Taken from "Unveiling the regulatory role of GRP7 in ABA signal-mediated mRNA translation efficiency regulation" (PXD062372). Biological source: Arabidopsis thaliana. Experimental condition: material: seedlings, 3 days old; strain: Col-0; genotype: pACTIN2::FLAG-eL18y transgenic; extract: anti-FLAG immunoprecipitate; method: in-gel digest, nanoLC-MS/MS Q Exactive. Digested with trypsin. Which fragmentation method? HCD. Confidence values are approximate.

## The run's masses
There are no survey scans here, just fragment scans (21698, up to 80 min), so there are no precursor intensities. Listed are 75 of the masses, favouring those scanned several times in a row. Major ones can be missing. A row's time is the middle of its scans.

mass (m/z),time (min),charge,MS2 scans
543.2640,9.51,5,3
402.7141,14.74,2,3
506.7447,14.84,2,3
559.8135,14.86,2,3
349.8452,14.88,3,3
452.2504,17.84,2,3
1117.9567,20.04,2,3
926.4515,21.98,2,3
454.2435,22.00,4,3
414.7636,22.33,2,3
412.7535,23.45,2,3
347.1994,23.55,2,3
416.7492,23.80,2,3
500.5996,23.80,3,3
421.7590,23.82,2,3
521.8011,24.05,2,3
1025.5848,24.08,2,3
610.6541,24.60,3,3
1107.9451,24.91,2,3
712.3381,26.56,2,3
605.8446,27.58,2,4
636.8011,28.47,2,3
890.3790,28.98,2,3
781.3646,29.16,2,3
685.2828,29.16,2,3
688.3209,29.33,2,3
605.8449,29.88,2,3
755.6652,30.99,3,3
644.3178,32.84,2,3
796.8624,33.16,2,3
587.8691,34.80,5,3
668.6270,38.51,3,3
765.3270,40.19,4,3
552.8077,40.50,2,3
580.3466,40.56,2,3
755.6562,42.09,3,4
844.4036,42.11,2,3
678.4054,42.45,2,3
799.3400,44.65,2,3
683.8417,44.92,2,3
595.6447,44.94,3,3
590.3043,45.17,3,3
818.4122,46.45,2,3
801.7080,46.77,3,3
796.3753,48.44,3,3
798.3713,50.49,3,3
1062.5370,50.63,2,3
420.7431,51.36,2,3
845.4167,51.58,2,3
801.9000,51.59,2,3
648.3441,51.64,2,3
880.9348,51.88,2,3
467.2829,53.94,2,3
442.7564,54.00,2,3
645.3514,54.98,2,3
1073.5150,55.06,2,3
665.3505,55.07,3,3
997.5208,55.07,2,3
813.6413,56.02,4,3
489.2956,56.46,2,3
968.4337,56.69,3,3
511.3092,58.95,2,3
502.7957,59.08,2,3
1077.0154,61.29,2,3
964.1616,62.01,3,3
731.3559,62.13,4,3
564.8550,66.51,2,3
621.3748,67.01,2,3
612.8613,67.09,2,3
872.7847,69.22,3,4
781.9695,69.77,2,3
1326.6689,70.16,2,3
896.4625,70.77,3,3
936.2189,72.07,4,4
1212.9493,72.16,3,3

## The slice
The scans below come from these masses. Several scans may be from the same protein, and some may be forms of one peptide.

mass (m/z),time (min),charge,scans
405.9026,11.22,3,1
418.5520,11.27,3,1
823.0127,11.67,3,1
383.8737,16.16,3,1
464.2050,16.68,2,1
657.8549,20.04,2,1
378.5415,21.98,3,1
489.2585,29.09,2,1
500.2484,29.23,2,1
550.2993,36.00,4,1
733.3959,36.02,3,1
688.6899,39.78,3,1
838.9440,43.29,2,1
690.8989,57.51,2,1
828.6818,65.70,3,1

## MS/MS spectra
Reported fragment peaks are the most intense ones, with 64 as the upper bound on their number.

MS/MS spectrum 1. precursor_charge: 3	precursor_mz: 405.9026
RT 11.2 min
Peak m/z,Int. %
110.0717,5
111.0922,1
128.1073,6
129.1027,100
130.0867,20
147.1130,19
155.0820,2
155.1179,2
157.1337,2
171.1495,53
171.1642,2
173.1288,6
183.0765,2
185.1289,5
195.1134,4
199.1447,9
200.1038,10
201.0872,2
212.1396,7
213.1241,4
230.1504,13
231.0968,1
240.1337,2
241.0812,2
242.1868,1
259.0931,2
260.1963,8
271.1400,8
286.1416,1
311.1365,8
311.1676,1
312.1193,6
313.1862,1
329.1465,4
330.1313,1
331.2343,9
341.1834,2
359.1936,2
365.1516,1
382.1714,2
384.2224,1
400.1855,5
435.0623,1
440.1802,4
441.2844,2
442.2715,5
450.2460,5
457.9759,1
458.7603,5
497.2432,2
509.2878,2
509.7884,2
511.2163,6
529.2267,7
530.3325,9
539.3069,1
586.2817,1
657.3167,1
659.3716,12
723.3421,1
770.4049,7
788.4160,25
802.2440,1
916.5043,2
Assignment: VVTKEEAQAIK, confident
Fragment ions: 129.1027 y1-H2O, 130.0867 y1-NH3, 147.1130 y1, 157.1337 internal-AI-CO, 171.1495 a2, 183.0765 internal-EA-H2O, 185.1289 internal-AI, 199.1447 b2, 200.1038 internal-AQ, 201.0872 internal-EA, 230.1504 y4²⁺, 231.0968 internal-EE-CO, 241.0812 internal-EE-H2O, 242.1868 y2-H2O, 259.0931 internal-EE, 260.1963 y2, 271.1400 internal-AQA, 311.1365 internal-EAQ-H2O, 312.1193 internal-EEA-H2O, 313.1862 internal-QAI, 329.1465 internal-EAQ, 330.1313 internal-EEA, 331.2343 y3, 341.1834 internal-TKE-H2O, 359.1936 internal-TKE, 384.2224 internal-AQAI, 400.1855 internal-EAQA, 441.2844 y4-H2O, 442.2715 y4-NH3, 450.2460 y8-NH3²⁺, 458.7603 y8²⁺, 509.2878 y9²⁺, 530.3325 y5, 659.3716 y6, 770.4049 y7-H2O, 788.4160 y7, 916.5043 y8

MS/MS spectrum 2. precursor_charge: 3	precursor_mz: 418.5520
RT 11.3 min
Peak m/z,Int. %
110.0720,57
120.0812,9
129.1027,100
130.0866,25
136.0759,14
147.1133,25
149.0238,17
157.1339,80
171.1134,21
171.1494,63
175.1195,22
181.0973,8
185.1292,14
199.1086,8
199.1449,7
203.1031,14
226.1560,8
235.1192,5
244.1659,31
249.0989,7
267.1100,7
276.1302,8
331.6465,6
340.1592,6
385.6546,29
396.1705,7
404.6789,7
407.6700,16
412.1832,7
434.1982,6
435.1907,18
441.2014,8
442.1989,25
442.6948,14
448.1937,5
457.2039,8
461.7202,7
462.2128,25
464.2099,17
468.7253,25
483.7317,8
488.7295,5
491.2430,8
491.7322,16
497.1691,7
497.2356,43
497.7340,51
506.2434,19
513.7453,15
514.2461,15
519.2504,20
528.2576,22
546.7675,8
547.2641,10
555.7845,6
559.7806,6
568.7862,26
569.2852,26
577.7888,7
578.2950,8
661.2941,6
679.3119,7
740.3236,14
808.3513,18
Against scan 1, this peptide measures about 37.95 Da heavier. Shared peaks include that scan's b2 and y1. Shifted by that mass, divided by the ion's charge: that scan's y9²⁺ to 528.2576.
Assignment: VVTKEEAQAIK with a calcium ion in place of two protons (+37.947 Da) (unlocalised), probable
Fragment ions: 129.1027 y1-H2O, 130.0866 y1-NH3, 147.1133 y1, 171.1494 a2, 199.1449 b2, 340.1592 y6-H2O²⁺, 404.6789 y7-H2O²⁺, 462.2128 b8²⁺, 468.7253 y8-H2O²⁺, 488.7295 b9-H2O²⁺, 497.7340 b9²⁺, 519.2504 y9-H2O²⁺, 528.2576 y9²⁺, 568.7862 y10-H2O²⁺, 569.2852 y10-H2O²⁺+i, 577.7888 y10²⁺, 578.2950 y10²⁺+i, 679.3119 y6-H2O, 808.3513 y7-H2O

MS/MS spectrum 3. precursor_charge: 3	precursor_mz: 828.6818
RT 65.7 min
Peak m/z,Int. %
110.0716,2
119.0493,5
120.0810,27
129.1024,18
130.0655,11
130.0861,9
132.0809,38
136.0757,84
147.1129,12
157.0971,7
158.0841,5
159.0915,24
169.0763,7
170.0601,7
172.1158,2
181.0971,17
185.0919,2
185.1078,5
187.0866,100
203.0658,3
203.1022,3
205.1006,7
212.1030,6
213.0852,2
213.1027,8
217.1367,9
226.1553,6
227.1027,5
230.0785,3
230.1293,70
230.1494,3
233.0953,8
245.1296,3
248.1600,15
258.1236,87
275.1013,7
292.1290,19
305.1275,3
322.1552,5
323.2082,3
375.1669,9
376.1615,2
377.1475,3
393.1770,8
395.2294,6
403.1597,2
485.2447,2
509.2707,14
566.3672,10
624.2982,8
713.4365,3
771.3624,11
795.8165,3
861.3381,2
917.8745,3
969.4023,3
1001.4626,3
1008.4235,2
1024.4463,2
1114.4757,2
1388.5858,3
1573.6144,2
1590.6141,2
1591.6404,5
Assignment: AWYQTMISDSDYTEFDNFTK and a sodium ion in place of a proton (+21.982 Da), position not fixed by the fragments, probable
Fragment ions: 120.0810 F immonium, 129.1024 y1-H2O, 130.0861 y1-NH3, 136.0757 Y immonium, 147.1129 y1, 159.0915 W immonium, 203.0658 internal-SD, 205.1006 internal-TM-CO, 217.1367 internal-MI-CO, 230.0785 internal-DN, 230.1293 a2, 230.1494 y2-H2O, 233.0953 internal-TM, 245.1296 internal-MI, 248.1600 y2, 258.1236 b2, 292.1290 internal-YQ, 375.1669 internal-YQT-H2O, 377.1475 internal-FDN, 393.1770 internal-YQT, 395.2294 y3, 509.2707 y4, 624.2982 y5, 771.3624 y6, 795.8165 y13²⁺, 917.8745 y15²⁺, 1001.4626 y8, 1590.6141 y13

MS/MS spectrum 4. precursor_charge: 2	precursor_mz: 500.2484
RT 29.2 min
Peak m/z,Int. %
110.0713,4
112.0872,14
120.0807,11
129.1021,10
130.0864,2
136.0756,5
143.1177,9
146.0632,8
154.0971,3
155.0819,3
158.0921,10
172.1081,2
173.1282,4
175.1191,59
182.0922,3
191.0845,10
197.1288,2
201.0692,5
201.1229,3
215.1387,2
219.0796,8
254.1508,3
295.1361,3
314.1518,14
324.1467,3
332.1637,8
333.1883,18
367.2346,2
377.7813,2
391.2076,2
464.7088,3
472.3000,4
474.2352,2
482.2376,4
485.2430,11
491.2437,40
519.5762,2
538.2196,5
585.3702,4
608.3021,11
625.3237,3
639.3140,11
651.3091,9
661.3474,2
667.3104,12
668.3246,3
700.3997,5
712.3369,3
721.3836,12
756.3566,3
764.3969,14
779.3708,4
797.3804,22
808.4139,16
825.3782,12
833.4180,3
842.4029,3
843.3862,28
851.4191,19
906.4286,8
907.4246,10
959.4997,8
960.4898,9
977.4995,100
Assignment: MSLLAEASR and a sodium ion in place of a proton (+21.982 Da), position not fixed by the fragments, probable
Fragment ions: 112.0872 R-NH3 immonium, 158.0921 y1-NH3, 175.1191 y1, 191.0845 a2, 201.0692 b2-H2O, 219.0796 b2, 314.1518 b3-H2O, 332.1637 b3, 333.1883 y3, 491.2437 prec-H2O²⁺, 538.2196 y5-NH3, 639.3140 a6, 651.3091 y6-NH3, 667.3104 b6, 764.3969 y7-NH3, 797.3804 a8, 825.3782 b8, 851.4191 y8-NH3

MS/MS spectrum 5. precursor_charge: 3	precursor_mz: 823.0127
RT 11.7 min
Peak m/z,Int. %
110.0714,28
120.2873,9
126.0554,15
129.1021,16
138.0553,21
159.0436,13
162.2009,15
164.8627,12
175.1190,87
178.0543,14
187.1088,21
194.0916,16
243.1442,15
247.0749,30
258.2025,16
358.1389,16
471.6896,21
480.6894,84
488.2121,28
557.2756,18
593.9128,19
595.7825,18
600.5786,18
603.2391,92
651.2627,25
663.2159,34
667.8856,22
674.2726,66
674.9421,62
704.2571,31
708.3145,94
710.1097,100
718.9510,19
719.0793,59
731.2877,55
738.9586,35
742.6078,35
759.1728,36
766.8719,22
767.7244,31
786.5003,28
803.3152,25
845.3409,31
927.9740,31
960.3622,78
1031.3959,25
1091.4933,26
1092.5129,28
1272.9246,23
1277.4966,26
Assignment: DRSEDAGNDAMDVDDEQQSNKK, probable
Fragment ions: 129.1021 y1-H2O, 471.6896 b9-H2O²⁺, 480.6894 b9²⁺, 488.2121 b4, 595.7825 y10²⁺, 603.2391 b5, 674.2726 b6, 731.2877 b7, 845.3409 b8, 960.3622 b9, 1031.3959 b10, 1091.4933 y9

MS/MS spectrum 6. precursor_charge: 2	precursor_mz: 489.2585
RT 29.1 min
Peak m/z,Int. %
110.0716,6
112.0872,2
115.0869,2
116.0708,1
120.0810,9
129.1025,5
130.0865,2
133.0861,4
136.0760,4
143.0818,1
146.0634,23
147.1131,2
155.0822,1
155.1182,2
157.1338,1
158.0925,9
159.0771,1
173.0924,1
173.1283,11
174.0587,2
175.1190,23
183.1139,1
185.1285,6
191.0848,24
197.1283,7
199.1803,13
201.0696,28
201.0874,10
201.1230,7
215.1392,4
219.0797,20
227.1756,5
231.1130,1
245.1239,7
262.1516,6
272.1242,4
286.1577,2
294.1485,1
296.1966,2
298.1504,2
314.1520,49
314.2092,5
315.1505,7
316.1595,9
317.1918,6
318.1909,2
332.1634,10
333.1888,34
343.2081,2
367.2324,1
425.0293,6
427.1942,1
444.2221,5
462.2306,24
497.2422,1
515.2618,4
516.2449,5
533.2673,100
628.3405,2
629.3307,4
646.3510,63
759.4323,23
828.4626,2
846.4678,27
Relative to scan 4, this peptide measures about 21.98 Da lighter. The peaks in common include scan 4's b2, b3, y1 and y3.
Assignment: MSLLAEASR, confident
Fragment ions: 112.0872 R-NH3 immonium, 157.1338 internal-LA-CO, 158.0925 y1-NH3, 159.0771 internal-AS, 173.0924 internal-AE-CO, 173.1283 internal-SL-CO, 175.1190 y1, 183.1139 internal-SL-H2O, 185.1285 internal-LA, 191.0848 a2, 199.1803 internal-LL-CO, 201.0696 b2-H2O, 201.0874 internal-AE, 201.1230 internal-SL, 219.0797 b2, 227.1756 internal-LL, 245.1239 y2-NH3, 262.1516 y2, 272.1242 internal-AEA, 296.1966 internal-SLL-H2O, 314.1520 b3-H2O, 314.2092 internal-SLL, 316.1595 y3-NH3, 332.1634 b3, 333.1888 y3, 444.2221 y4-H2O, 462.2306 y4, 515.2618 y5-H2O, 516.2449 y5-NH3, 533.2673 y5, 628.3405 y6-H2O, 629.3307 y6-NH3, 646.3510 y6, 759.4323 y7, 828.4626 y8-H2O, 846.4678 y8

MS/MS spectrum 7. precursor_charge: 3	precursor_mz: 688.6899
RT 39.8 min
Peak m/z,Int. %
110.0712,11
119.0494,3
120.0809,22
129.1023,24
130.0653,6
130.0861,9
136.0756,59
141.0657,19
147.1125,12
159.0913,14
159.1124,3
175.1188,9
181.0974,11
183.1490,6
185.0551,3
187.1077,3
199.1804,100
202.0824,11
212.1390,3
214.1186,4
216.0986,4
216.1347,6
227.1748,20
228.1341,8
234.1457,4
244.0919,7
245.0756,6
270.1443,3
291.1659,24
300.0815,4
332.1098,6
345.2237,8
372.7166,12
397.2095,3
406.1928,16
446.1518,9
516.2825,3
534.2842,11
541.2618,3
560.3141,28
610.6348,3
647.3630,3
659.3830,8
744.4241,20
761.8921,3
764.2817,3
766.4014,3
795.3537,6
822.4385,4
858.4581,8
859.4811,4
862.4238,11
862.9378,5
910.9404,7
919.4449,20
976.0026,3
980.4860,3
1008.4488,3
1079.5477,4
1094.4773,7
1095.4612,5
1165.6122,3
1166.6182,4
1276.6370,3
Assignment: IINSDEVQSVVNPIKDGSK with a sodium ion in place of a proton (+21.982 Da); the site is not settled, probable
Fragment ions: 129.1023 y1-H2O, 130.0861 y1-NH3, 147.1125 y1, 159.1124 internal-SV-CO, 187.1077 internal-SV, 199.1804 a2, 202.0824 internal-NS, 214.1186 internal-VN, 216.0986 internal-QS, 216.1347 y2-H2O, 227.1748 b2, 228.1341 internal-IN, 234.1457 y2, 291.1659 y3, 372.7166 y7²⁺, 406.1928 y4, 516.2825 y5-H2O, 534.2842 y5, 647.3630 y6, 744.4241 y7, 858.4581 y8, 862.4238 y16²⁺, 910.9404 y17-NH3²⁺, 919.4449 y17²⁺, 976.0026 y18²⁺, 1008.4488 b9

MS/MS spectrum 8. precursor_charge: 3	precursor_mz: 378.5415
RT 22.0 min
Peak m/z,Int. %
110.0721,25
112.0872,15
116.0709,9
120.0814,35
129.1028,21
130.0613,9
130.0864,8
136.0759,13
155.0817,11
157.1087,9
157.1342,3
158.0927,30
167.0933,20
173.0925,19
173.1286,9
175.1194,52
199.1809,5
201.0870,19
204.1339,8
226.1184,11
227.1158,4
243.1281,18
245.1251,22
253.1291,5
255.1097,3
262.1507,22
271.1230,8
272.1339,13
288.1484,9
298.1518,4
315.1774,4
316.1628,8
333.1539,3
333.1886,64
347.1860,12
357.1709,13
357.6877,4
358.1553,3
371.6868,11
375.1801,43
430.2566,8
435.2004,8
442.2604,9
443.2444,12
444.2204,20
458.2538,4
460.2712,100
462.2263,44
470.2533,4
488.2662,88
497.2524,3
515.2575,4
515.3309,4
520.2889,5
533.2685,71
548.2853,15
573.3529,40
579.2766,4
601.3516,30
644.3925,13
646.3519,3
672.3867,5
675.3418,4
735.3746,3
Against scan 6, this peptide measures about 156.10 Da heavier. Recurring here: scan 6's y1, y2, y3, y4, y5 and y6. Shifted by that mass: scan 6's b2 to 375.1801 (b3 here), b3 to 488.2662 (b4 here).
Assignment: RMSLLAEASR, confident
Fragment ions: 112.0872 R-NH3 immonium, 157.1087 y1-H2O, 158.0927 y1-NH3, 173.0925 internal-AE-CO, 175.1194 y1, 201.0870 internal-AE, 245.1251 y2-NH3, 262.1507 y2, 271.1230 b2-NH3, 288.1484 b2, 315.1774 y3-H2O, 316.1628 y3-NH3, 333.1886 y3, 347.1860 a3, 357.1709 b3-H2O, 358.1553 b3-NH3, 375.1801 b3, 444.2204 y4-H2O, 460.2712 a4, 462.2263 y4, 470.2533 b4-H2O, 488.2662 b4, 515.2575 y5-H2O, 533.2685 y5, 573.3529 a5, 601.3516 b5, 644.3925 a6, 646.3519 y6, 672.3867 b6

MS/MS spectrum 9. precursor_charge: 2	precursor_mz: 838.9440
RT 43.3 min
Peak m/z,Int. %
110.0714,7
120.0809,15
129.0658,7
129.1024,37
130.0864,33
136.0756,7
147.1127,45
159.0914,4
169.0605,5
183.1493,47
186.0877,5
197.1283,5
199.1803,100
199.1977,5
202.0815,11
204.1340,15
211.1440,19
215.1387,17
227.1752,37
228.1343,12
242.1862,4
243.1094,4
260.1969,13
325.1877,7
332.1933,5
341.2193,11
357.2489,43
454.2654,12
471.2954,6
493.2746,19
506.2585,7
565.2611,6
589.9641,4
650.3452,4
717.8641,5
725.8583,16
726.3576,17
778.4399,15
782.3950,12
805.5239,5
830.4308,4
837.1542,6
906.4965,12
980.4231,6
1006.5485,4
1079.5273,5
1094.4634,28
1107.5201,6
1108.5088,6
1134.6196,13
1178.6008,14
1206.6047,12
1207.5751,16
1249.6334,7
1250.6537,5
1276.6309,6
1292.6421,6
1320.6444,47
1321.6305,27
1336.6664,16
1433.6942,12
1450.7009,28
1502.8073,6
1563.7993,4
Assignment: none found

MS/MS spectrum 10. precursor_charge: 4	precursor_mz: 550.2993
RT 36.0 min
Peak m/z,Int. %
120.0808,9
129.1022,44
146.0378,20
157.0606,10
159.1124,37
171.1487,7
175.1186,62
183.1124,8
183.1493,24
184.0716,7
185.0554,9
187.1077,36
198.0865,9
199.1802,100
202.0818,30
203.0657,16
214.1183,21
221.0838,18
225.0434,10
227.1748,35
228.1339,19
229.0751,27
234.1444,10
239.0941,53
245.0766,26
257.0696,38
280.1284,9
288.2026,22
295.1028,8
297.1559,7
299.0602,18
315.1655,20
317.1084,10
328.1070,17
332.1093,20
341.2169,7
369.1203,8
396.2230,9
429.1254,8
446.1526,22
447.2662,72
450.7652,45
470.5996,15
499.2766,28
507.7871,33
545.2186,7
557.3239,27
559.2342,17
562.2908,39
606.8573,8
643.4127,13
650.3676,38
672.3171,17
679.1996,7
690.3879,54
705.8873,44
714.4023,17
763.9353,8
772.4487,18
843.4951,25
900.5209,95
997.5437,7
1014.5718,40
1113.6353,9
Assignment: IINSDEVQSVVNPIKDGSKR, confident
Fragment ions: 159.1124 internal-SV-CO, 175.1186 y1, 184.0716 internal-NS-H2O, 185.0554 internal-SD-H2O, 187.1077 internal-SV, 199.1802 a2, 202.0818 internal-NS, 203.0657 internal-SD, 214.1183 internal-VN, 227.1748 b2, 228.1339 internal-IN, 245.0766 internal-DE, 297.1559 internal-INS-H2O, 315.1655 internal-INS, 317.1084 internal-NSD, 332.1093 internal-SDE, 341.2169 b3, 446.1526 internal-NSDE, 447.2662 y4, 450.7652 y8²⁺, 499.2766 y9-NH3²⁺, 507.7871 y9²⁺, 557.3239 y10²⁺, 562.2908 y5, 606.8573 y11²⁺, 650.3676 y12²⁺, 672.3171 b6, 690.3879 y6, 705.8873 y13-NH3²⁺, 714.4023 y13²⁺, 763.9353 y14²⁺, 900.5209 y8, 997.5437 y9-NH3, 1014.5718 y9, 1113.6353 y10

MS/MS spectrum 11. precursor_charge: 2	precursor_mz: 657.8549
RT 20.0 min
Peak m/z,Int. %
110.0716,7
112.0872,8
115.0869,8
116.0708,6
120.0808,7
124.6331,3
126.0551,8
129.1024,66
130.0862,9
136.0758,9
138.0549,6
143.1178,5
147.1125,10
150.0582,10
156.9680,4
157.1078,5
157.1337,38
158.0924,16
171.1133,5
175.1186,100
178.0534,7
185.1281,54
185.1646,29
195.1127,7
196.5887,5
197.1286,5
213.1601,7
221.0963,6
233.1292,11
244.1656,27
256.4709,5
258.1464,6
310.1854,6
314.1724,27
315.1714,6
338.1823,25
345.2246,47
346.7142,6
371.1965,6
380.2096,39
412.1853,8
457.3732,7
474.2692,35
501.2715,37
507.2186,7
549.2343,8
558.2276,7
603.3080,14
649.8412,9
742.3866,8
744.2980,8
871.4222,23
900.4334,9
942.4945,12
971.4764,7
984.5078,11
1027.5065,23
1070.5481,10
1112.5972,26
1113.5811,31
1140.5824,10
Assignment: LAELEREEGIR, confident
Fragment ions: 112.0872 R-NH3 immonium, 143.1178 internal-GI-CO, 157.1078 y1-H2O, 157.1337 a2, 158.0924 y1-NH3, 171.1133 internal-GI, 175.1186 y1, 185.1281 b2, 314.1724 b3, 345.2246 y3, 380.2096 y6²⁺, 474.2692 y4, 501.2715 y8²⁺, 603.3080 y5, 742.3866 y6-NH3, 871.4222 y7-NH3, 984.5078 y8-NH3, 1027.5065 b9, 1112.5972 a10, 1140.5824 b10

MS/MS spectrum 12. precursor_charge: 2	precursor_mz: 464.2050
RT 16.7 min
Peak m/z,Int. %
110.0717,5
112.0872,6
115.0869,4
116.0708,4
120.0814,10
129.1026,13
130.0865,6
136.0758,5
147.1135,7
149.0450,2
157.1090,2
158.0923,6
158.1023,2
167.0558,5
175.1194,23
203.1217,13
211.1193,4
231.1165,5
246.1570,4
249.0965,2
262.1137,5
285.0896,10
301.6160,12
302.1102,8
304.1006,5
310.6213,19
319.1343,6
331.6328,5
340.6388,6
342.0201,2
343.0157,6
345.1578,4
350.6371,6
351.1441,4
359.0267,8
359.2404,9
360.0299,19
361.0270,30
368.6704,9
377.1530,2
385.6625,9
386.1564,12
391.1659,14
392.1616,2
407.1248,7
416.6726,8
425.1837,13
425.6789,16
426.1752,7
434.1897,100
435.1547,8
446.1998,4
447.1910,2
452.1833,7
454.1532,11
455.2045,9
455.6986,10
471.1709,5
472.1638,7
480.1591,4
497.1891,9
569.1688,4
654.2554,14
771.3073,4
Assignment: MVNADLAR with a calcium ion in place of two protons (+37.947 Da); the site is not settled, possible
Fragment ions: 112.0872 R-NH3 immonium, 157.1090 y1-H2O, 158.0923 y1-NH3, 175.1194 y1, 203.1217 a2, 231.1165 b2, 246.1570 y2, 340.6388 y6-NH3²⁺, 345.1578 b3, 359.2404 y3, 455.2045 prec-H2O²⁺, 455.6986 prec-NH3²⁺, 569.1688 b5

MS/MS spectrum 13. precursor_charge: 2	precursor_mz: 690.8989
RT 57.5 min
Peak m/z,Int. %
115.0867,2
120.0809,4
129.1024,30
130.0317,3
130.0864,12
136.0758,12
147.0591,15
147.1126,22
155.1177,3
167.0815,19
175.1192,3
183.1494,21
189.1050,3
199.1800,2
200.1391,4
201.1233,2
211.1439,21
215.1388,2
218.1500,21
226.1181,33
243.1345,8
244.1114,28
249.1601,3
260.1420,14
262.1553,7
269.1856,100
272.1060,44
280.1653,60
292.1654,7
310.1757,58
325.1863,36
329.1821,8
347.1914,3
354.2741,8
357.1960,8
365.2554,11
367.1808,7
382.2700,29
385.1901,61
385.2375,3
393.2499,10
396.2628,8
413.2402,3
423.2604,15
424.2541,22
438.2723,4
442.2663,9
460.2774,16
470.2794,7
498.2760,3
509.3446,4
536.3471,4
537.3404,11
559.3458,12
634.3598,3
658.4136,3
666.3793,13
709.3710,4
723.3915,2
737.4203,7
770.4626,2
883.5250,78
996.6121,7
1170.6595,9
Assignment: LPC[Propionamide]IPQVVLEAK, probable
Fragment ions: 129.1024 y1-H2O, 130.0864 y1-NH3, 147.1126 y1, 183.1494 a2, 200.1391 y2-H2O, 201.1233 y2-NH3, 211.1439 b2, 218.1500 y2, 325.1863 internal-PQV, 329.1821 y3-H2O, 347.1914 y3, 357.1960 a3, 367.1808 b3-H2O, 385.1901 b3, 413.2402 internal-VLEA, 424.2541 internal-PQVV, 438.2723 internal-IPQV, 442.2663 y8²⁺, 460.2774 y4, 470.2794 a4, 498.2760 b4, 537.3404 internal-PQVVL, 559.3458 y5, 634.3598 y11²⁺, 658.4136 y6, 666.3793 internal-PQVVLE, 709.3710 internal-PC[Propionamide]IPQV, 723.3915 b6, 883.5250 y8, 996.6121 y9, 1170.6595 y10

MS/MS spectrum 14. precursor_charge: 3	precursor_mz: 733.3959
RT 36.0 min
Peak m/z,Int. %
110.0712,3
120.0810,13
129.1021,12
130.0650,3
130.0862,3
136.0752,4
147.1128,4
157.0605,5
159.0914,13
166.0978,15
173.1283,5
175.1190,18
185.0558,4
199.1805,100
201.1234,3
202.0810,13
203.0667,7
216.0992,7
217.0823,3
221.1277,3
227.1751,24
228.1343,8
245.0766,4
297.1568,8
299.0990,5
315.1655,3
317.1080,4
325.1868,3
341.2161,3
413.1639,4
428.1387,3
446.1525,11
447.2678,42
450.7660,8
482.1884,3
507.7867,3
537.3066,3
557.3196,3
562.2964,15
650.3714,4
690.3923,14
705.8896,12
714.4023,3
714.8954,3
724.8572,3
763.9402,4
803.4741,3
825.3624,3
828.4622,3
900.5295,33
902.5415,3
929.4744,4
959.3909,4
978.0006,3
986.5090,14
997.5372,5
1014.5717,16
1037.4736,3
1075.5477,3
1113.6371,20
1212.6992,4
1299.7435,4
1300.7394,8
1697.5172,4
The same neutral mass as scan 10, in a different charge state and at about the same time. Shared peaks include that scan's y8²⁺, y9, y9²⁺, y10, y10²⁺, y12²⁺, y13²⁺ and y14²⁺.
Assignment: IINSDEVQSVVNPIKDGSKR, confident
Fragment ions: 175.1190 y1, 185.0558 internal-SD-H2O, 199.1805 a2, 202.0810 internal-NS, 203.0667 internal-SD, 216.0992 internal-QS, 217.0823 internal-DE-CO, 227.1751 b2, 228.1343 internal-IN, 245.0766 internal-DE, 297.1568 internal-INS-H2O, 299.0990 internal-NSD-H2O, 315.1655 internal-INS, 317.1080 internal-NSD, 325.1868 internal-NPI, 341.2161 b3, 446.1525 internal-NSDE, 447.2678 y4, 450.7660 y8²⁺, 507.7867 y9²⁺, 557.3196 y10²⁺, 562.2964 y5, 650.3714 y12²⁺, 690.3923 y6, 705.8896 y13-NH3²⁺, 714.4023 y13²⁺, 763.9402 y14²⁺, 803.4741 y7, 828.4622 y15²⁺, 900.5295 y8, 929.4744 y17²⁺, 978.0006 y18-NH3²⁺, 986.5090 y18²⁺, 997.5372 y9-NH3, 1014.5717 y9, 1113.6371 y10, 1212.6992 y11, 1299.7435 y12

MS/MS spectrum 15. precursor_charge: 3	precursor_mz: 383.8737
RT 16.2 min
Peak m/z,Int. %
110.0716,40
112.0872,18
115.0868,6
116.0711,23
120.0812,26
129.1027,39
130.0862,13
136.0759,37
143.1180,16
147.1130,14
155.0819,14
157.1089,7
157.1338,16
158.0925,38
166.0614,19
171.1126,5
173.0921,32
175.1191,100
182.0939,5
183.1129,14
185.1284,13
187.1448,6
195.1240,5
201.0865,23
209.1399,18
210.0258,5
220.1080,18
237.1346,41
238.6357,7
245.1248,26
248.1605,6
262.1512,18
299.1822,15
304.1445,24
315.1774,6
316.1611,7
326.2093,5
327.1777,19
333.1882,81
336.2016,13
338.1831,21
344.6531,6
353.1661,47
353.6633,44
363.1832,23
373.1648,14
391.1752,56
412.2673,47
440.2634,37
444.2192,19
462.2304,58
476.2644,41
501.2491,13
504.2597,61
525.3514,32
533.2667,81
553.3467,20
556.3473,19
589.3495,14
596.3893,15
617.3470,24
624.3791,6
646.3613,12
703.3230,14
Relative to scan 8, the neutral mass is about 16.00 Da heavier. Shared peaks include scan 8's y1, y2, y3, y4 and y5. Moved by the same mass: that scan's b2 to 304.1445, b3 to 391.1752, b4 to 504.2597, b5 to 617.3470.
Assignment: RM[Oxidation]SLLAEASR, confident
Fragment ions: 112.0872 R-NH3 immonium, 157.1089 y1-H2O, 157.1338 internal-LA-CO, 158.0925 y1-NH3, 173.0921 internal-AE-CO, 175.1191 y1, 185.1284 internal-LA, 201.0865 internal-AE, 245.1248 y2-NH3, 262.1512 y2, 304.1445 b2, 315.1774 y3-H2O, 316.1611 y3-NH3, 327.1777 b3-CH4SO, 333.1882 y3, 363.1832 a3, 373.1648 b3-H2O, 391.1752 b3, 440.2634 b4-CH4SO, 444.2192 y4-H2O, 462.2304 y4, 476.2644 a4, 504.2597 b4, 533.2667 y5, 553.3467 b5-CH4SO, 589.3495 a5, 617.3470 b5, 624.3791 b6-CH4SO

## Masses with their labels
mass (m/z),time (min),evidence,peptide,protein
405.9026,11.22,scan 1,VVTKEEAQAIK,RPL4D
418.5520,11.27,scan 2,"VVTKEEAQAIK plus a calcium ion in place of two protons (+37.947 Da), site not determined",RPL4D
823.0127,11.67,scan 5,DRSEDAGNDAMDVDDEQQSNKK,At1g50920
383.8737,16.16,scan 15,RM[Oxidation]SLLAEASR,RPL4D
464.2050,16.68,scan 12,MVNADLAR with a calcium ion in place of two protons (+37.947 Da); the site is not settled (uncertain),"RPL4D (or a close relative), if the peptide is right"
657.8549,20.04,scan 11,LAELEREEGIR,At1g50920
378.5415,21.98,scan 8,RMSLLAEASR,RPL4D
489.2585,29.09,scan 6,MSLLAEASR,RPL4D
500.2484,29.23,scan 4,"MSLLAEASR and a sodium ion in place of a proton (+21.982 Da), position not fixed by the fragments",RPL4D
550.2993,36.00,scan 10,IINSDEVQSVVNPIKDGSKR,RPL4D
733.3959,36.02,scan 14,IINSDEVQSVVNPIKDGSKR,RPL4D
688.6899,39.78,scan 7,IINSDEVQSVVNPIKDGSK with a sodium ion in place of a proton (+21.982 Da); the site is not settled,RPL4D
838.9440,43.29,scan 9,no label,-
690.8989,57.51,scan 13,LPC[Propionamide]IPQVVLEAK,At1g50920
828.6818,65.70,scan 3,"AWYQTMISDSDYTEFDNFTK, carrying a sodium ion in place of a proton (+21.982 Da) at an undetermined site",RPL4D

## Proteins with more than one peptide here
- Scans 1, 2, 3, 4, 6, 7, 8, 10, 14 and 15: 6 peptides of Large ribosomal subunit protein uL4y (RPL4D, P49691). These scans cover residues 299-318, 344-353, 367-377 and 382-401 of its 407 residues. Scan 12 may belong here too.
- Scans 5, 11 and 13: 3 peptides of Nucleolar GTP-binding protein 1 (At1g50920, Q9C6I8). These scans cover residues 384-395, 462-472 and 566-587 of its 671 residues.